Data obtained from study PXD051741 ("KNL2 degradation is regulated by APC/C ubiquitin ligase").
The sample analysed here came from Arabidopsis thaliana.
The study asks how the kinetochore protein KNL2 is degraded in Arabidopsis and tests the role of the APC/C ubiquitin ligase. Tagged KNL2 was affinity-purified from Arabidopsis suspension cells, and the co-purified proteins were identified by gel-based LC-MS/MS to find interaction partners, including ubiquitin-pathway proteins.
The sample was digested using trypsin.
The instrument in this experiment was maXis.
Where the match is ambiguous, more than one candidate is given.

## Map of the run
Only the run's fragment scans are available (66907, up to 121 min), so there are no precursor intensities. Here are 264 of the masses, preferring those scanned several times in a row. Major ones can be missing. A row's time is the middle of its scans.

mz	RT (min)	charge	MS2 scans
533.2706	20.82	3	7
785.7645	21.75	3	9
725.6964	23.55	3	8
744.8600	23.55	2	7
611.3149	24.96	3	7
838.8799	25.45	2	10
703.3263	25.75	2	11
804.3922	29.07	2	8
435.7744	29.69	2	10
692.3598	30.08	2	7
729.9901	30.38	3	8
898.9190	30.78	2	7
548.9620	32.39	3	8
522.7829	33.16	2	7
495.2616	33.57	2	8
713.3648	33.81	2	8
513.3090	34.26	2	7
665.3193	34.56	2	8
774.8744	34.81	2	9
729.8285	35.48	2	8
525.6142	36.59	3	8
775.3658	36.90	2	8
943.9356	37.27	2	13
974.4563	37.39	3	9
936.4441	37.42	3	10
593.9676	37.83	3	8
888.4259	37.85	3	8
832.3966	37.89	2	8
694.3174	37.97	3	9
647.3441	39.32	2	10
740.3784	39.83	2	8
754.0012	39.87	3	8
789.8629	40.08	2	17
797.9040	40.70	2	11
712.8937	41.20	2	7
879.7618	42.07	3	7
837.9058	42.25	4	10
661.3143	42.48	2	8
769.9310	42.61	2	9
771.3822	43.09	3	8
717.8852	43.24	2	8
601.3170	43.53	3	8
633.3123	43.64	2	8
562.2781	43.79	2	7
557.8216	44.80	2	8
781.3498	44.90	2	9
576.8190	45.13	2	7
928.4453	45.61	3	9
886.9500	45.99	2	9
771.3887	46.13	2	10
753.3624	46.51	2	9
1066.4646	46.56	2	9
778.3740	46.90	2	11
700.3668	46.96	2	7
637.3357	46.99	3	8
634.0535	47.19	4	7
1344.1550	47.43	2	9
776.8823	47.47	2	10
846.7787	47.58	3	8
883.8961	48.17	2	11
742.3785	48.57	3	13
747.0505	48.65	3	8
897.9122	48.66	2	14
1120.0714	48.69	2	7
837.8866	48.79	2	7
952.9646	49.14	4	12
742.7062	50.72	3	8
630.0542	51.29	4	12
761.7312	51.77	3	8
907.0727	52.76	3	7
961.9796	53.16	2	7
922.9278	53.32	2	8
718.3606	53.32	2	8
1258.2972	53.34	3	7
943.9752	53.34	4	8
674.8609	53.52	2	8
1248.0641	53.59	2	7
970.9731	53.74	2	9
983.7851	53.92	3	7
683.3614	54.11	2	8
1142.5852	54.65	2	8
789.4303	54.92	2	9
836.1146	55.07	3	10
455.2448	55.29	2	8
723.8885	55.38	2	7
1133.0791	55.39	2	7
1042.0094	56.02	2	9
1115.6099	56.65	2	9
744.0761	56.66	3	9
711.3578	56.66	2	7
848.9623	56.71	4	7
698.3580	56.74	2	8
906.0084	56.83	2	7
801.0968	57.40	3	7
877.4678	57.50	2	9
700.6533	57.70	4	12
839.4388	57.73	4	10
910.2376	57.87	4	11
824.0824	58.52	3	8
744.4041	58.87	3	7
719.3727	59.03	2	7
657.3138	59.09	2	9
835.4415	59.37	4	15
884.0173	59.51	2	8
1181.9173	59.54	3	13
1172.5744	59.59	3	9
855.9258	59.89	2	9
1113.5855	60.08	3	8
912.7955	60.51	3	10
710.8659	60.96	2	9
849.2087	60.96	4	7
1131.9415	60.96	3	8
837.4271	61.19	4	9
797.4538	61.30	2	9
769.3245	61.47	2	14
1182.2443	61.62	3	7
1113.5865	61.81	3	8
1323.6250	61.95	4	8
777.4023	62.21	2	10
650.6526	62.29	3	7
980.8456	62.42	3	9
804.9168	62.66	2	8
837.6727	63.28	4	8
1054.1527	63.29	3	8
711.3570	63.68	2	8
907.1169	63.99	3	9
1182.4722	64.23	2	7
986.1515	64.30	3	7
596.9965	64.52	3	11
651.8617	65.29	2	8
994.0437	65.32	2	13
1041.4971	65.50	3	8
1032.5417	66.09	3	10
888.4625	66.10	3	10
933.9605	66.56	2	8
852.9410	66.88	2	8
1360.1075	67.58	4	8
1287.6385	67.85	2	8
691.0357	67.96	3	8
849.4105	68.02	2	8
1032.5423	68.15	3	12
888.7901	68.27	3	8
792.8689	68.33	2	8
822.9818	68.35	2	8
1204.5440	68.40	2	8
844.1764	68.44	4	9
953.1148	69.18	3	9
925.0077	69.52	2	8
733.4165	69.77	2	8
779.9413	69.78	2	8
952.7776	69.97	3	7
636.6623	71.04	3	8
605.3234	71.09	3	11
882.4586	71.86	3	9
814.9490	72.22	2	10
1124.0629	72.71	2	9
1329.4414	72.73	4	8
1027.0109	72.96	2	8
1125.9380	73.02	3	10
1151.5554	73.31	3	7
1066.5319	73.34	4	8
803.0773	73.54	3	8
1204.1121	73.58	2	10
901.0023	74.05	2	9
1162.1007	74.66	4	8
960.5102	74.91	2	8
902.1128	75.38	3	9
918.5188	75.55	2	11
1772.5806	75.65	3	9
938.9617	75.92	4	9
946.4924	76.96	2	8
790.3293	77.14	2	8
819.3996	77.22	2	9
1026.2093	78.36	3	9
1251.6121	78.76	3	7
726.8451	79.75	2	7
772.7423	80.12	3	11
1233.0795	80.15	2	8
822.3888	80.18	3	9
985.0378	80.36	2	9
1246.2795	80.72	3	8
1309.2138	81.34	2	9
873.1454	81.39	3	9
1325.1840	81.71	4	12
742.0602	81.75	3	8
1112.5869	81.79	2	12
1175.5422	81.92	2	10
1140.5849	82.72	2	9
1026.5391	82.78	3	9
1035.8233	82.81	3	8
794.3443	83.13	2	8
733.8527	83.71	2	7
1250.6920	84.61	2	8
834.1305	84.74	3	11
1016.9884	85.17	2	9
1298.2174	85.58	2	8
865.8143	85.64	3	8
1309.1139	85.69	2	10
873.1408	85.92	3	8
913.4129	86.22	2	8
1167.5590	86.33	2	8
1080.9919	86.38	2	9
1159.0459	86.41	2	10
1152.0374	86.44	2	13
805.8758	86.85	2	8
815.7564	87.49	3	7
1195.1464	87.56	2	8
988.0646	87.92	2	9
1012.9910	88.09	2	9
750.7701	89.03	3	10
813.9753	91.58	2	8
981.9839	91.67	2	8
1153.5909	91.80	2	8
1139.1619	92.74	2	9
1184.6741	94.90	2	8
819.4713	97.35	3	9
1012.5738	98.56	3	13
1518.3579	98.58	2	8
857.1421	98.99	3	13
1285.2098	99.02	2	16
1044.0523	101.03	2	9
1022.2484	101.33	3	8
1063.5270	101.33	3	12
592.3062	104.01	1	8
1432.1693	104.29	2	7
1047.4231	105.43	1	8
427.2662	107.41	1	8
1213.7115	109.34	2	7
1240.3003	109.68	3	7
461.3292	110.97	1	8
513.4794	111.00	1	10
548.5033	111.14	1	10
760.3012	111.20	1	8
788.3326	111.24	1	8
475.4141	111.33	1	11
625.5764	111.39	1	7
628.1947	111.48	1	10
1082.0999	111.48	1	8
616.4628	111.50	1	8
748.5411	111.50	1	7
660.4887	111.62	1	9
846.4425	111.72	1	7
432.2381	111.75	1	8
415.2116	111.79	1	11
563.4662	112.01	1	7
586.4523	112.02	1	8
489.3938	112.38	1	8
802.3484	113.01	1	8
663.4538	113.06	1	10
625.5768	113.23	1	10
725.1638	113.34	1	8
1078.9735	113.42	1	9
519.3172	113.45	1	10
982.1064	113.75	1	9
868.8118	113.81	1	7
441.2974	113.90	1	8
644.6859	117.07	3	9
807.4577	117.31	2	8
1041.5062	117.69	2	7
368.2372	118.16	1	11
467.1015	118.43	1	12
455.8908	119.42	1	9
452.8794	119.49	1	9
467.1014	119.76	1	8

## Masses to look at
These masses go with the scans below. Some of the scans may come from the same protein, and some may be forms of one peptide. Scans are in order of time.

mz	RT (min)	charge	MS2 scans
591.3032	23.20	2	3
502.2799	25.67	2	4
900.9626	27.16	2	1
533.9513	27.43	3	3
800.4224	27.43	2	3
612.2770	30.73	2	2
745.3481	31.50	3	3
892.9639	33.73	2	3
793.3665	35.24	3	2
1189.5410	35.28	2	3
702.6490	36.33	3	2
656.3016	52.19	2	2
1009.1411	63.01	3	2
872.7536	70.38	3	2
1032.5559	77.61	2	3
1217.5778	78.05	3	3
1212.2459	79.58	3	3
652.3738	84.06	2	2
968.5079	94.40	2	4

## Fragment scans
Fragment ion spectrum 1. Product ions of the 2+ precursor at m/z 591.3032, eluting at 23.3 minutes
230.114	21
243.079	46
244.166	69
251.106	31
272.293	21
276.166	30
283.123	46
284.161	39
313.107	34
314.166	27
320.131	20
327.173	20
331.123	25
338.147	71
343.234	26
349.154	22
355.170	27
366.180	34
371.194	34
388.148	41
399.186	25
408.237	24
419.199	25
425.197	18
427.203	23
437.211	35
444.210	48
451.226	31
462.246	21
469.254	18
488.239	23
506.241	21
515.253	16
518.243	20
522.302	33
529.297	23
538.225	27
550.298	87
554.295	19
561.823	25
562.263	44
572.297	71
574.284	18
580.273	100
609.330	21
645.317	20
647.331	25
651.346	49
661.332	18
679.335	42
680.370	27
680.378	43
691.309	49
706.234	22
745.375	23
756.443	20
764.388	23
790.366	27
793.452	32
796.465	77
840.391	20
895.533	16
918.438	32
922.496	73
Likeliest peptide: MQELAEHVPK
Chance of being right: 90%
From: DNA replication licensing factor MCM7 (MCM7, P43299)
Peaks accounted for: 922.496 = y8 | 244.166 = y2 | 243.079 = b2-NH3 | 793.452 = y7 | 680.370 = y6 | 343.234 = y3 | 609.330 = y5 | 518.243 = b9 2+

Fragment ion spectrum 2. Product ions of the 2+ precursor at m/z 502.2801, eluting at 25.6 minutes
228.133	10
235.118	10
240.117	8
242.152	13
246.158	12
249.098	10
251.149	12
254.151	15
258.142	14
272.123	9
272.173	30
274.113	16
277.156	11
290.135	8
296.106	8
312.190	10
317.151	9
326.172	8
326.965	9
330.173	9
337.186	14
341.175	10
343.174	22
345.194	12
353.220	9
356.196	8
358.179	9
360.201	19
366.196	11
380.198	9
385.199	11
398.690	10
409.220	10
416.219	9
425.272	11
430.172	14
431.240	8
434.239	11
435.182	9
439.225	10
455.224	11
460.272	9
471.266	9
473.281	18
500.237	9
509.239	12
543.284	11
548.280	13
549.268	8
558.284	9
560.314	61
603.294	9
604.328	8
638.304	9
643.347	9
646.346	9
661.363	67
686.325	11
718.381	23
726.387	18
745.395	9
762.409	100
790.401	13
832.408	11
Likeliest peptide: AGITTSLNAR
Chance of being right: 99%
From: DNA replication licensing factor MCM7 (MCM7, P43299)
Peaks accounted for: 762.409 = y7 | 661.363 = y6 | 560.314 = y5 | 343.174 = y3-NH3 | 360.201 = y3 | 473.281 = y4 | 242.152 = b3 | 246.158 = y2 | 543.284 = y5-NH3 | 643.347 = y6-H2O | 272.123 = internal TTS-H2O | 745.395 = y7-NH3 | 290.135 = internal TTS

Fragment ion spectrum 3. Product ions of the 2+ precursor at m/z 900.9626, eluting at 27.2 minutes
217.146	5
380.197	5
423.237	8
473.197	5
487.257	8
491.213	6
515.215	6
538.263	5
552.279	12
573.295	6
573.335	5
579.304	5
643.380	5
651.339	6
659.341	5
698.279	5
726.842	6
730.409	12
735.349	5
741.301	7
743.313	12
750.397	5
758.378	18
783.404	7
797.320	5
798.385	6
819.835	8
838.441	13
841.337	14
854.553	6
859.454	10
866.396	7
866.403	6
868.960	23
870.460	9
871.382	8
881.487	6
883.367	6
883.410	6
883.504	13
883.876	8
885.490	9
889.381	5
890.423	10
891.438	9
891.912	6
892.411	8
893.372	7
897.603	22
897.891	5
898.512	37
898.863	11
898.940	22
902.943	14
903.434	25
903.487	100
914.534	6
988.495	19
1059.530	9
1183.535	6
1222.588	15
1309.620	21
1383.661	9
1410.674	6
Likeliest peptide: TAIHEVM[+15.9949]EQQTVSIAK
Chance of being right: 90%
From: DNA replication licensing factor MCM7 (MCM7, P43299)
Peaks accounted for: 868.960 = prec-CH4SO 2+ | 758.378 = y13 2+ | 552.279 = b5 | 1383.661 = b12 | 423.237 = b4 | 726.842 = b13-H2O 2+ | 1183.535 = b10 | 651.339 = b6 | 798.385 = b7

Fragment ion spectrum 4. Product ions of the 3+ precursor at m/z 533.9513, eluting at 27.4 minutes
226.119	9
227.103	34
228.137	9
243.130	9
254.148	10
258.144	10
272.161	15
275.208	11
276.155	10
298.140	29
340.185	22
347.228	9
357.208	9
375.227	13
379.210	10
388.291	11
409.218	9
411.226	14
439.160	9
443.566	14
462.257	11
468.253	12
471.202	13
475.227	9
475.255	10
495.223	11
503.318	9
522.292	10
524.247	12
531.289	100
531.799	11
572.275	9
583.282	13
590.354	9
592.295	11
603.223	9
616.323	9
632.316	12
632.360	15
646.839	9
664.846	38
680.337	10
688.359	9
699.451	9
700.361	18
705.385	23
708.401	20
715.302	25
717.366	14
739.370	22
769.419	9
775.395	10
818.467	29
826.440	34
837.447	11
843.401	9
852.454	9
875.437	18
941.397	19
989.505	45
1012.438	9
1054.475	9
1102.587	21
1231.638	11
Likeliest peptide: SLAPEIYGHEDIKK
Chance of being right: 99%
From: DNA replication licensing factor MCM7 (MCM7, P43299)
Peaks accounted for: 989.505 = y8 | 664.846 = y11 2+ | 826.440 = y7 | 298.140 = internal APE | 340.185 = internal PEI | 1102.587 = y9 | 700.361 = y12 2+ | 272.161 = b3 | 632.360 = y5 | 443.566 = y11 3+ | 411.226 = internal LAPE | 495.223 = internal HEDI | 388.291 = y3 | 275.208 = y2 | 1231.638 = y10 | 254.148 = b3-H2O | 769.419 = y6 | 616.323 = y10 2+ | 503.318 = y4 | 439.160 = internal GHED

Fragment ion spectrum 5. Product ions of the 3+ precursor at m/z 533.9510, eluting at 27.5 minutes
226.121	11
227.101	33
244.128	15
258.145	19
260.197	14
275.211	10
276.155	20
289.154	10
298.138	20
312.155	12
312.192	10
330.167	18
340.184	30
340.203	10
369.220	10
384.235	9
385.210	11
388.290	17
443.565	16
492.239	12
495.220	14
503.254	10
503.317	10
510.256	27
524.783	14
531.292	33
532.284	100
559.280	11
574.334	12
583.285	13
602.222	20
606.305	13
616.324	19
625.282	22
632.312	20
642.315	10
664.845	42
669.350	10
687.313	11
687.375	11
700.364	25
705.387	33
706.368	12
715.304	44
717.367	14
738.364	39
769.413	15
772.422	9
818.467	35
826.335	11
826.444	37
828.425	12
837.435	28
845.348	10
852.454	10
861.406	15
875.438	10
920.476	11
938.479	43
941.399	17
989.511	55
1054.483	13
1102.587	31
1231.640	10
Same precursor as scan 4 and at about the same time. The peaks in common include that scan's y7, y8, y9, y10, y10 2+, y11 2+, y11 3+ and y12 2+.
Likeliest peptide: SLAPEIYGHEDIKK
Chance of being right: 99%
From: DNA replication licensing factor MCM7 (MCM7, P43299)
Peaks accounted for: 989.511 = y8 | 664.845 = y11 2+ | 826.444 = y7 | 1102.587 = y9 | 340.184 = internal PEI | 700.364 = y12 2+ | 298.138 = internal APE | 616.324 = y10 2+ | 388.290 = y3 | 443.565 = y11 3+ | 769.413 = y6 | 495.220 = internal HEDI | 385.210 = y6 2+ | 275.211 = y2 | 503.317 = y4 | 1231.640 = y10 | 369.220 = b4
Probably mixed in: KTVIDSFEK (2+, m/z 533.79): 276.155 = y2 | 510.256 = y4 | 625.282 = y5 | 738.364 = y6 | 837.435 = y7 | 920.476 = b8 | 938.479 = y8

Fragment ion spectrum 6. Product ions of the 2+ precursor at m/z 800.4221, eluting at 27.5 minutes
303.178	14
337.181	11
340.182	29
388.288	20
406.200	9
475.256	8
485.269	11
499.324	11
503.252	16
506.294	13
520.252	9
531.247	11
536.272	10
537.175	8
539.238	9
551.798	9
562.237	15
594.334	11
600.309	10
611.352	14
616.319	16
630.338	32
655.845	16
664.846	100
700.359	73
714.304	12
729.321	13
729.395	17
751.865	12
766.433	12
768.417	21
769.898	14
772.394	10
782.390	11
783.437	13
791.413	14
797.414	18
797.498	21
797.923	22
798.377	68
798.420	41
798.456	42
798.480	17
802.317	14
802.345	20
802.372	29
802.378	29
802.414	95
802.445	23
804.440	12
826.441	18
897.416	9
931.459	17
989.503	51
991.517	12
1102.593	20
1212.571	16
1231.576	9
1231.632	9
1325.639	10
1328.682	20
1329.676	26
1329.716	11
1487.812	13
The same neutral mass as scan 5, at another charge and at about the same time. The peaks in common include that scan's y3, y7, y8, y9, y10, y10 2+, y11 2+ and y12 2+.
Likeliest peptide: SLAPEIYGHEDIKK
Chance of being right: 99%
From: DNA replication licensing factor MCM7 (MCM7, P43299)
Peaks accounted for: 664.846 = y11 2+ | 700.359 = y12 2+ | 989.503 = y8 | 1329.676 = y11 M+1 | 1102.593 = y9 | 388.288 = y3 | 1328.682 = y11 | 826.441 = y7 | 503.252 = internal PEIY | 655.845 = y11-H2O 2+ | 616.319 = y10 2+ | 791.413 = prec-H2O 2+ | 1325.639 = b12 | 551.798 = y9 2+ | 1231.632 = y10 | 406.200 = internal EIY

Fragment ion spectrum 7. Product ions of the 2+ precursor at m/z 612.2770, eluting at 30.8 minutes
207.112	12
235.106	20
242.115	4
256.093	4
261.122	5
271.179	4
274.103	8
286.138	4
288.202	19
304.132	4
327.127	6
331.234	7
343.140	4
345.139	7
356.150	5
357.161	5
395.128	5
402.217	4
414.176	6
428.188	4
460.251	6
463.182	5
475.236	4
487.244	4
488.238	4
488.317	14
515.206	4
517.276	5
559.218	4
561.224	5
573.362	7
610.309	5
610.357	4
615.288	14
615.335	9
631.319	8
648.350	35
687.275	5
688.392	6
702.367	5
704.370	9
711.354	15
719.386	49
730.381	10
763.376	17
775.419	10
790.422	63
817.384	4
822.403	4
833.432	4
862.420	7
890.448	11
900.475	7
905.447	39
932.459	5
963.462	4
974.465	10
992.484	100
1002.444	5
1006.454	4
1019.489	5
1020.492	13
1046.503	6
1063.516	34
Likeliest peptide: ADM[+15.9949]DSDLELAK
Chance of being right: 90%
From: DNA replication licensing factor MCM7 (MCM7, P43299)
Peaks accounted for: 890.448 = y8 | 775.419 = y7 | 573.362 = y5 | 331.234 = y3 | 688.392 = y6

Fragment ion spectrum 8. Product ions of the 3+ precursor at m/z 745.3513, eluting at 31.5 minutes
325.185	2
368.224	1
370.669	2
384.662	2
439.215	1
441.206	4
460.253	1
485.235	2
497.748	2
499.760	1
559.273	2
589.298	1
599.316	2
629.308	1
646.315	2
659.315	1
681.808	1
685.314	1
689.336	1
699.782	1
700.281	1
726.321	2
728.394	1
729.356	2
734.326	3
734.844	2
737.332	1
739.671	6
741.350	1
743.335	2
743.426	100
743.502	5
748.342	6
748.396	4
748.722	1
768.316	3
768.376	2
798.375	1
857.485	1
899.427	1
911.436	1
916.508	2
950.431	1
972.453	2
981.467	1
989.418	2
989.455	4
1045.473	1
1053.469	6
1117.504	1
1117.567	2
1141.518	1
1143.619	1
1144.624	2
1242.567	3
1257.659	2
Likeliest peptide: KYEEYEFQKDEEEQIAR
Chance of being right: 90%
From: DNA replication licensing factor MCM7 (MCM7, P43299)
Peaks accounted for: 739.671 = prec-NH3 3+ | 1053.469 = y16 2+ | 989.455 = y8 | 989.418 = b7 | 1117.567 = y9 | 599.316 = y5-NH3 | 559.273 = y9 2+ | 1117.504 = b8

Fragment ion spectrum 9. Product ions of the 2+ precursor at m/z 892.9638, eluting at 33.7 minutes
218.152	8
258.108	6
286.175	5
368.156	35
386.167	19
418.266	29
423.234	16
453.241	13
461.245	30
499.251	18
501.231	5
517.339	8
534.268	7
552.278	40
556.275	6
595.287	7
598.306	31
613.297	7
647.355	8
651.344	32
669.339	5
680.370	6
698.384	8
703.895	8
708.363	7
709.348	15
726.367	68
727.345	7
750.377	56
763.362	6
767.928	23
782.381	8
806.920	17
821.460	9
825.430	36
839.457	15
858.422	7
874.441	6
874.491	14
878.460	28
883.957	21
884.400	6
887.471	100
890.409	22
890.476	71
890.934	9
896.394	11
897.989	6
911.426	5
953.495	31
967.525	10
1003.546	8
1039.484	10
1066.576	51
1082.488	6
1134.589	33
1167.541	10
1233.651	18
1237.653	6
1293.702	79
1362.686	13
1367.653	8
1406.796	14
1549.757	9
Compared with scan 3, this peptide measures about 16.00 Da lighter. The peaks in common include that scan's b4, b5 and b6. Moved by the same mass, divided by the ion's charge: that scan's b7 to 782.381, b10 to 1167.541, b12 to 1367.653, y13 2+ to 750.377.
Likeliest peptide: TAIHEVMEQQTVSIAK
Chance of being right: 99%
From: DNA replication licensing factor MCM7 (MCM7, P43299)
Peaks accounted for: 750.377 = y13 2+ | 552.278 = b5 | 368.156 = internal EQQ-H2O | 1134.589 = y10 | 651.344 = b6 | 418.266 = y4 | 883.957 = prec-H2O 2+ | 386.167 = internal EQQ | 1233.651 = y11 | 806.920 = y14 2+ | 423.234 = b4 | 874.491 = y8 | 1362.686 = y12 | 1167.541 = b10 | 1039.484 = b9 | 1549.757 = b14-H2O | 517.339 = y5 | 782.381 = b7 | 1003.546 = y9 | 218.152 = y2 | 1367.653 = b12 | 534.268 = b5-H2O | 286.175 = b3 | 911.426 = b8

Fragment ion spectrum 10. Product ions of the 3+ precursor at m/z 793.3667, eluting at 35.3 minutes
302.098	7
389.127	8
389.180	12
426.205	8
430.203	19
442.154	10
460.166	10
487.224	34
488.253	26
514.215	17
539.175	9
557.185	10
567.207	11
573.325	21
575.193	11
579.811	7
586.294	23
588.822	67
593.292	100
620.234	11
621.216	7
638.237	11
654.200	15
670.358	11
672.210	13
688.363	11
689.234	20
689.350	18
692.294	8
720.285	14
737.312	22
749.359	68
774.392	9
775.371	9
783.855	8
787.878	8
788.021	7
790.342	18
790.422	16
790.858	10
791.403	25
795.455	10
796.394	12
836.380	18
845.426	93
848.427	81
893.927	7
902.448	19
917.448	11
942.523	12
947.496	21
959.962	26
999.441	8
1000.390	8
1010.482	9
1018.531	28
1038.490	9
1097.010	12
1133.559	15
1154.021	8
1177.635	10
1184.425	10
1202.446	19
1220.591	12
Likeliest peptide: ADDGTDNPDVSDPHQQIPSEIK
Chance of being right: 90%
From: DNA replication licensing factor MCM7 (MCM7, P43299)
Peaks accounted for: 845.426 = y15 2+ | 588.822 = y10 2+ | 959.962 = y17 2+ | 573.325 = y5 | 689.234 = b7 | 1202.446 = b12 | 902.448 = y16 2+ | 514.215 = internal PDVSD | 672.210 = b7-NH3 | 942.523 = y8 | 575.193 = b6 | 1184.425 = b12-H2O | 460.166 = b5 | 442.154 = b5-H2O | 557.185 = b6-H2O | 1010.482 = y18 2+ | 389.127 = internal DDGT | 1000.390 = b10 | 1154.021 = y21 2+ | 579.811 = y10-H2O 2+ | 893.927 = y16-NH3 2+ | 302.098 = b3

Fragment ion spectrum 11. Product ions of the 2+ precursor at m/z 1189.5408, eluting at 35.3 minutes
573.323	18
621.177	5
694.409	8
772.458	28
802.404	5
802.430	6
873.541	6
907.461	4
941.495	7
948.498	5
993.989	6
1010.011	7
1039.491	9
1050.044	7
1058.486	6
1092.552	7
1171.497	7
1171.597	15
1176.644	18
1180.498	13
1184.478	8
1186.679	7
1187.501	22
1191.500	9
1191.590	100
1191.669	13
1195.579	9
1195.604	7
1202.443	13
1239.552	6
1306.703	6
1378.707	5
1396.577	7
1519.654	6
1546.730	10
Likeliest peptide: ADDGTDNPDVSDPHQQIPSEIK
Chance of being right: 60%
From: DNA replication licensing factor MCM7 (MCM7, P43299), if the peptide is right
Peaks accounted for: 573.323 = y5 | 1176.644 = y10 | 1202.443 = b12 | 1378.707 = y12

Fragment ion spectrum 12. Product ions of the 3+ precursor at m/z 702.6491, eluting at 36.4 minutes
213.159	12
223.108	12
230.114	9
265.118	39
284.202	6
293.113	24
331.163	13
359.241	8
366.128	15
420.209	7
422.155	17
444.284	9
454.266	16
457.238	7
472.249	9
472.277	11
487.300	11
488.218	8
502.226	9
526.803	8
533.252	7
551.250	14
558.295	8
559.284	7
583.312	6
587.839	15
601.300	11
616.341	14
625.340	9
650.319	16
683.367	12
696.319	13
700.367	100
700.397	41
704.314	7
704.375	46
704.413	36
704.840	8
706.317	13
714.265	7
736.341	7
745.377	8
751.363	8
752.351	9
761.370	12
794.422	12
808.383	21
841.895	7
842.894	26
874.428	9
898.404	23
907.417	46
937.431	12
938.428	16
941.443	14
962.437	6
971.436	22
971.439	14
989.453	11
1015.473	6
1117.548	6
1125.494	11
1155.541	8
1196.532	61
Compared with scan 8, the neutral mass is about 128.11 Da lighter. Shared peaks include scan 8's y8, y9 and y9 2+.
Likeliest peptide: YEEYEFQKDEEEQIAR
Chance of being right: 99%
From: DNA replication licensing factor MCM7 (MCM7, P43299)
Peaks accounted for: 907.417 = y14 2+ | 265.118 = a2 | 842.894 = y13 2+ | 293.113 = b2 | 898.404 = y14-H2O 2+ | 422.155 = b3 | 616.341 = y5 | 971.439 = y8-H2O | 761.370 = y12 2+ | 487.300 = y4 | 989.453 = y8 | 874.428 = y7 | 752.351 = y12-H2O 2+ | 745.377 = y6 | 359.241 = y3 | 714.265 = b5 | 559.284 = y9 2+ | 1117.548 = y9

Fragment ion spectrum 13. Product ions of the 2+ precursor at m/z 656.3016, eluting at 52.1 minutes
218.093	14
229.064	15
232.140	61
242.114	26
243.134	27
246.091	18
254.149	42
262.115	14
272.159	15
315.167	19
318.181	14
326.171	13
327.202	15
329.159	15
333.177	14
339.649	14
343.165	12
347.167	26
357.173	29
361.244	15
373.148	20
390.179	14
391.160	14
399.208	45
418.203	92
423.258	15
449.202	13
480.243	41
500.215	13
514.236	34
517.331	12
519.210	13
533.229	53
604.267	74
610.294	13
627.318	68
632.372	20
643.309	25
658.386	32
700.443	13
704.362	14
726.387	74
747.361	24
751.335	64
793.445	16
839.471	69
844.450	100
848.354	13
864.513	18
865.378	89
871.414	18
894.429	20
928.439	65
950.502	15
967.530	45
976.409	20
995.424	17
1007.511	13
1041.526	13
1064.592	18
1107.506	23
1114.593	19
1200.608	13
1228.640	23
Likeliest peptide: GFLENFADAN[+0.9840]GR
Chance of being right: 99%
From: DNA replication licensing factor MCM7 (MCM7, P43299)
Peaks accounted for: 418.203 = y4 | 865.378 = y8 | 604.267 = y6 | 751.335 = y7 | 232.140 = y2 | 533.229 = y5 | 357.173 = internal LEN | 347.167 = y3 | 1107.506 = y10 | 976.409 = y9-H2O | 373.148 = internal ENF-H2O | 391.160 = internal ENF | 318.181 = b3 | 848.354 = y8-NH3

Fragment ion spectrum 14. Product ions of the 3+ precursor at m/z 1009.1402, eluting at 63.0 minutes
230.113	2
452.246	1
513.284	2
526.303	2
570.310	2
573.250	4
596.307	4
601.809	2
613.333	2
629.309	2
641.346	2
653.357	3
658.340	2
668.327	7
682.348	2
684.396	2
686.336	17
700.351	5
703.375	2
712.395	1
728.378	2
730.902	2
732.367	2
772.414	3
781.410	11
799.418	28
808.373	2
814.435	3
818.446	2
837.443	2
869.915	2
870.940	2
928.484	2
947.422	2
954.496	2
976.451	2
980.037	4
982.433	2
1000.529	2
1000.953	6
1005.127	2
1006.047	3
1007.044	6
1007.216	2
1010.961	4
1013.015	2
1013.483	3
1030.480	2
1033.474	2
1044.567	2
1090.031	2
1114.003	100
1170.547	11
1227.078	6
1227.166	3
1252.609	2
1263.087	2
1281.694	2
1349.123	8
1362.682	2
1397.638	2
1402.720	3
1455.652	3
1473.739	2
Likeliest peptide: SAAVDELLPEPTEAFPDDDHDILMTQR
Chance of being right: 90%
From: DNA replication licensing factor MCM7 (MCM7, P43299)
Peaks accounted for: 1114.003 = y19 2+ | 799.418 = b8 | 686.336 = b7 | 781.410 = b8-H2O | 1170.547 = y20 2+ | 1349.123 = y23 2+ | 668.327 = b7-H2O | 1000.953 = y17 2+ | 1227.078 = y21 2+ | 573.250 = b6 | 1455.652 = y12 | 658.340 = a7 | 230.113 = b3

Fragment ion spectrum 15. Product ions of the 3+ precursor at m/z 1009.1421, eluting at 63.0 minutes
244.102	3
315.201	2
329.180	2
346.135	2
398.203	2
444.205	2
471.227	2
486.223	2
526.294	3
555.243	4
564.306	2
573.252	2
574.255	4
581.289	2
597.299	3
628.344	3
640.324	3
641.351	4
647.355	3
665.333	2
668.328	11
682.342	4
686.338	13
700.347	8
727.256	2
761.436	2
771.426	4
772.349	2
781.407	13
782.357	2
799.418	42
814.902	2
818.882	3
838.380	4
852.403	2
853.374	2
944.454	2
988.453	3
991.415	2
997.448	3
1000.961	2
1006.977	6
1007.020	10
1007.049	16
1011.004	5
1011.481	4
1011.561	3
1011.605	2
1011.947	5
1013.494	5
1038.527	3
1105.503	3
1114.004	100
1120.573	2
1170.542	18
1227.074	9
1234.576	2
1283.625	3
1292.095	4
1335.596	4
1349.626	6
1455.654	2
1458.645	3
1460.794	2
Same precursor as scan 14 and at about the same time. The peaks in common include scan 14's b6, b7, b8, y12, y17 2+, y19 2+, y20 2+ and y21 2+.
Likeliest peptide: SAAVDELLPEPTEAFPDDDHDILMTQR
Chance of being right: 90%
From: DNA replication licensing factor MCM7 (MCM7, P43299)
Peaks accounted for: 1114.004 = y19 2+ | 799.418 = b8 | 1170.542 = y20 2+ | 781.407 = b8-H2O | 686.338 = b7 | 668.328 = b7-H2O | 1227.074 = y21 2+ | 771.426 = a8 | 555.243 = b6-H2O | 1105.503 = y19-NH3 2+ | 329.180 = b4 | 761.436 = y6 | 1000.961 = y17 2+ | 573.252 = b6 | 1455.654 = y12 | 444.205 = b5

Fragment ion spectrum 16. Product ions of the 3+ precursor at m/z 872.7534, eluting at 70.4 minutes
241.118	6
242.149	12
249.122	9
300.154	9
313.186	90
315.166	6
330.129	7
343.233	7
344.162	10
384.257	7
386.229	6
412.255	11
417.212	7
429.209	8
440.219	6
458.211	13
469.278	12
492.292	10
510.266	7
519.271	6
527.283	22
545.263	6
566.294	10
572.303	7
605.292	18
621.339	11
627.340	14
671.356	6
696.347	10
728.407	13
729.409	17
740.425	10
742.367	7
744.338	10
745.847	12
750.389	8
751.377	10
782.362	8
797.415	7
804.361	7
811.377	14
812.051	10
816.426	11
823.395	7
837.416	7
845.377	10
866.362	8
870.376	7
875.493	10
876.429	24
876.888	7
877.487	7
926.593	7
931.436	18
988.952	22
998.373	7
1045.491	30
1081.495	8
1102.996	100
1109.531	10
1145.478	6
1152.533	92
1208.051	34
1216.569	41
Likeliest peptide: AIQVDLDDLFNYKDESEEFLGR
Chance of being right: 99%
From: DNA replication licensing factor MCM7 (MCM7, P43299)
Peaks accounted for: 1102.996 = y18 2+ | 1152.533 = y19 2+ | 313.186 = b3 | 1216.569 = y20 2+ | 1208.051 = y20-NH3 2+ | 1045.491 = y17 2+ | 527.283 = b5 | 988.952 = y16 2+ | 931.436 = y15 2+ | 605.292 = y10 2+ | 811.377 = y20 3+ | 242.149 = internal IQ | 621.339 = y5 | 412.255 = b4 | 492.292 = y4 | 750.389 = y6 | 1081.495 = y9 | 510.266 = b5-NH3 | 837.416 = y7

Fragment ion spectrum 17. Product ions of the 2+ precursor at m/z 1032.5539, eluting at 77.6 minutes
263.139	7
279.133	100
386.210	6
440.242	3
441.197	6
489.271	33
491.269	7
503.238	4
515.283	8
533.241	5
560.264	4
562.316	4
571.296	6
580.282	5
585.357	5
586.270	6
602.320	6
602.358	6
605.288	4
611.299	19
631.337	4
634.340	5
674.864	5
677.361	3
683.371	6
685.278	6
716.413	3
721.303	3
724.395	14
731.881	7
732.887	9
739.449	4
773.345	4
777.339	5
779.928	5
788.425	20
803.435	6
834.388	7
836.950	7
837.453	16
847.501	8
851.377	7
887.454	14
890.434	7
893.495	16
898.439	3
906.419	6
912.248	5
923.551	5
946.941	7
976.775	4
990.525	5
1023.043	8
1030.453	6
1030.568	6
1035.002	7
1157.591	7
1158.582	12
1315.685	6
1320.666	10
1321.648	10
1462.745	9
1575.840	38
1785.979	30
Likeliest peptide: KVSPGDVVEFSGIFLPIPY
Chance of being right: 80%
From: DNA replication licensing factor MCM7 (MCM7, P43299), if the peptide is right
Peaks accounted for: 279.133 = y2 | 1575.840 = b15 | 489.271 = y4 | 1785.979 = b17 | 788.425 = b15 2+ | 893.495 = b17 2+ | 1462.745 = b14 | 731.881 = b14 2+ | 836.950 = b16 2+ | 602.358 = y5 | 683.371 = b7 | 1315.685 = b13

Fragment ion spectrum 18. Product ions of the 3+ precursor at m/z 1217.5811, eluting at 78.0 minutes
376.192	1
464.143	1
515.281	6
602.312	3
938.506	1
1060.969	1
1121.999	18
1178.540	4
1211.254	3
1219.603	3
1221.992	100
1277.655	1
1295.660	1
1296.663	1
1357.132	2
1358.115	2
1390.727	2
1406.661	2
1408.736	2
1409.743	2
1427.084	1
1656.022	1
Likeliest peptide: YVSIFSAAVDELLPEPTEAFPDDDHDILM[+15.9949]TQR
Chance of being right: 60%
From: DNA replication licensing factor MCM7 (MCM7, P43299), if the peptide is right
Peaks accounted for: 1121.999 = y19 2+ | 1178.540 = y20 2+ | 1409.743 = b13 M+1 | 1390.727 = b13-H2O | 1408.736 = b13 | 1357.132 = y23 2+ | 1406.661 = y24 2+ | 938.506 = b9 | 1296.663 = b12 M+1 | 1277.655 = b12-H2O | 1295.660 = b12

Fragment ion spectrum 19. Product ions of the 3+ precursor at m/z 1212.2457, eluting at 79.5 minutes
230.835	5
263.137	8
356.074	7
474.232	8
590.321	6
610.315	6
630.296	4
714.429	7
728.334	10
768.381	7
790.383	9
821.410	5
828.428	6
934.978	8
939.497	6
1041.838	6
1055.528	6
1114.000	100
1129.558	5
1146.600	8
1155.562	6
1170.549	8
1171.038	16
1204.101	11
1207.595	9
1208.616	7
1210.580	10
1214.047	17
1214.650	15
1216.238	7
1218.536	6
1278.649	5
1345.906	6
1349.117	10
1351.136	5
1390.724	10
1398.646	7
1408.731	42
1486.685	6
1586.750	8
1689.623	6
Against scan 15, the neutral mass is about 609.31 Da heavier. Recurring here: scan 15's y19 2+ and y20 2+. Shifted by that mass: that scan's b8 to 1408.731 (b13 here).
Likeliest peptide: YVSIFSAAVDELLPEPTEAFPDDDHDILMTQR
Chance of being right: 90%
From: DNA replication licensing factor MCM7 (MCM7, P43299)
Peaks accounted for: 1114.000 = y19 2+ | 1408.731 = b13 | 1390.724 = b13-H2O | 728.334 = y12 2+ | 1349.117 = y23 2+ | 1170.549 = y20 2+ | 1586.750 = y28 2+ | 263.137 = b2 | 1398.646 = y24 2+ | 768.381 = b7 | 610.315 = b5 | 821.410 = b8-H2O

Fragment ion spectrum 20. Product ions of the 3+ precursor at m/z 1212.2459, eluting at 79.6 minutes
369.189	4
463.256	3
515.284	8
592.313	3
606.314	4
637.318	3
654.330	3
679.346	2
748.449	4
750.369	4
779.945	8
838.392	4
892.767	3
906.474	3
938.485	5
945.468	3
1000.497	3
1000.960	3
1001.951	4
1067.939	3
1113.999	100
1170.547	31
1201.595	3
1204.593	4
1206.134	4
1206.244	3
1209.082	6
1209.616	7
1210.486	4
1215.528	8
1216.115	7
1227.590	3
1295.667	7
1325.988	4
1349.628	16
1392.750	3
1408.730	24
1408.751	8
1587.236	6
The same precursor as scan 19 and at about the same time. The peaks in common include scan 19's b13, y19 2+ and y20 2+.
Likeliest peptide: YVSIFSAAVDELLPEPTEAFPDDDHDILMTQR
Chance of being right: 60%
From: DNA replication licensing factor MCM7 (MCM7, P43299), if the peptide is right
Peaks accounted for: 1113.999 = y19 2+ | 1170.547 = y20 2+ | 1408.730 = b13 | 1295.667 = b12 | 938.485 = b9 | 750.369 = b7-H2O | 463.256 = b4 | 1000.960 = y17 2+ | 592.313 = b5-H2O | 1206.244 = prec-H2O 3+ | 679.346 = b6-H2O

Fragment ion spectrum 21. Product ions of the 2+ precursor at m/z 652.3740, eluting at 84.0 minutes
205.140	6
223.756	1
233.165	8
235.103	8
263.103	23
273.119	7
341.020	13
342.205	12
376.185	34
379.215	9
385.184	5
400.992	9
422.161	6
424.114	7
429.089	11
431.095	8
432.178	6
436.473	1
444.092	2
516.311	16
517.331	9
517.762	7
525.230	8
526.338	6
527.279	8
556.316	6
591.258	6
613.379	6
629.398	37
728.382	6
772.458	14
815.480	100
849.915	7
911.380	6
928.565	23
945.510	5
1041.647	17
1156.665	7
Likeliest peptide: FDLLWLILDR
Chance of being right: 99%
From: DNA replication licensing factor MCM7 (MCM7, P43299)
Peaks accounted for: 815.480 = y6 | 629.398 = y5 | 376.185 = b3 | 263.103 = b2 | 928.565 = y7 | 1041.647 = y8 | 516.311 = y4 | 342.205 = internal DLL | 1156.665 = y9 | 273.119 = y2-NH3 | 526.338 = internal LLWL

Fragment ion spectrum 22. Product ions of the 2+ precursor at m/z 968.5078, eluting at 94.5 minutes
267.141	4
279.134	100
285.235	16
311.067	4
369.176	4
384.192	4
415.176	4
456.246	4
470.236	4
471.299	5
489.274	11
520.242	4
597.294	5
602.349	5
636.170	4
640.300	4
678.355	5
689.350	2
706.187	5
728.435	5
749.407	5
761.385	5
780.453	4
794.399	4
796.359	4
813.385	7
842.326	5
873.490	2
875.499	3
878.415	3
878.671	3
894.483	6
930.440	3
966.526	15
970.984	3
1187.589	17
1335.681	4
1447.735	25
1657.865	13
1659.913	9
Likeliest peptide: VSPGDVVEFSGIFLPIPY
Chance of being right: 85%
From: DNA replication licensing factor MCM7 (MCM7, P43299)
Peaks accounted for: 279.134 = y2 | 1447.735 = b14 | 1187.589 = b12 | 1657.865 = b16 | 489.274 = y4 | 749.407 = y6 | 602.349 = y5 | 369.176 = internal PGDV | 930.440 = b9

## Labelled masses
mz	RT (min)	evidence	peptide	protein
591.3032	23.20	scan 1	MQELAEHVPK	MCM7
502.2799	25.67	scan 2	AGITTSLNAR	MCM7
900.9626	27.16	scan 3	TAIHEVM[+15.9949]EQQTVSIAK	MCM7
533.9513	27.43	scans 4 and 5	SLAPEIYGHEDIKK	MCM7
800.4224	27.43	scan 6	SLAPEIYGHEDIKK	MCM7
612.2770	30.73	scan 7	ADM[+15.9949]DSDLELAK	MCM7
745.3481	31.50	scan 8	KYEEYEFQKDEEEQIAR	MCM7
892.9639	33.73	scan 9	TAIHEVMEQQTVSIAK	MCM7
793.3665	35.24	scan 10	ADDGTDNPDVSDPHQQIPSEIK	MCM7
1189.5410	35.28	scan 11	ADDGTDNPDVSDPHQQIPSEIK (uncertain)	MCM7, if the peptide is right
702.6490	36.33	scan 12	YEEYEFQKDEEEQIAR	MCM7
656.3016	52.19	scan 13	GFLENFADAN[+0.9840]GR	MCM7
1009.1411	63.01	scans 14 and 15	SAAVDELLPEPTEAFPDDDHDILMTQR	MCM7
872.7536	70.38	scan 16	AIQVDLDDLFNYKDESEEFLGR	MCM7
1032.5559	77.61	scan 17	KVSPGDVVEFSGIFLPIPY (uncertain)	MCM7, if the peptide is right
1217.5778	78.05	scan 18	YVSIFSAAVDELLPEPTEAFPDDDHDILM[+15.9949]TQR (uncertain)	MCM7, if the peptide is right
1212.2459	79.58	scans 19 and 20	YVSIFSAAVDELLPEPTEAFPDDDHDILMTQR	MCM7
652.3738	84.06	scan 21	FDLLWLILDR	MCM7
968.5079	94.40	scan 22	VSPGDVVEFSGIFLPIPY	MCM7

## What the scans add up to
- Scans 1, 2, 3, 4, 5, 6, 7, 8, 9, 10, 12, 13, 14, 15, 16, 19, 21 and 22: 14 peptides of DNA replication licensing factor MCM7 (MCM7, P43299). These scans cover residues 15-26, 43-64, 72-125, 231-240, 259-276, 303-319, 333-346, 451-476 and 510-530 of its 716 residues. Scans 11, 17, 18 and 20 may belong here too.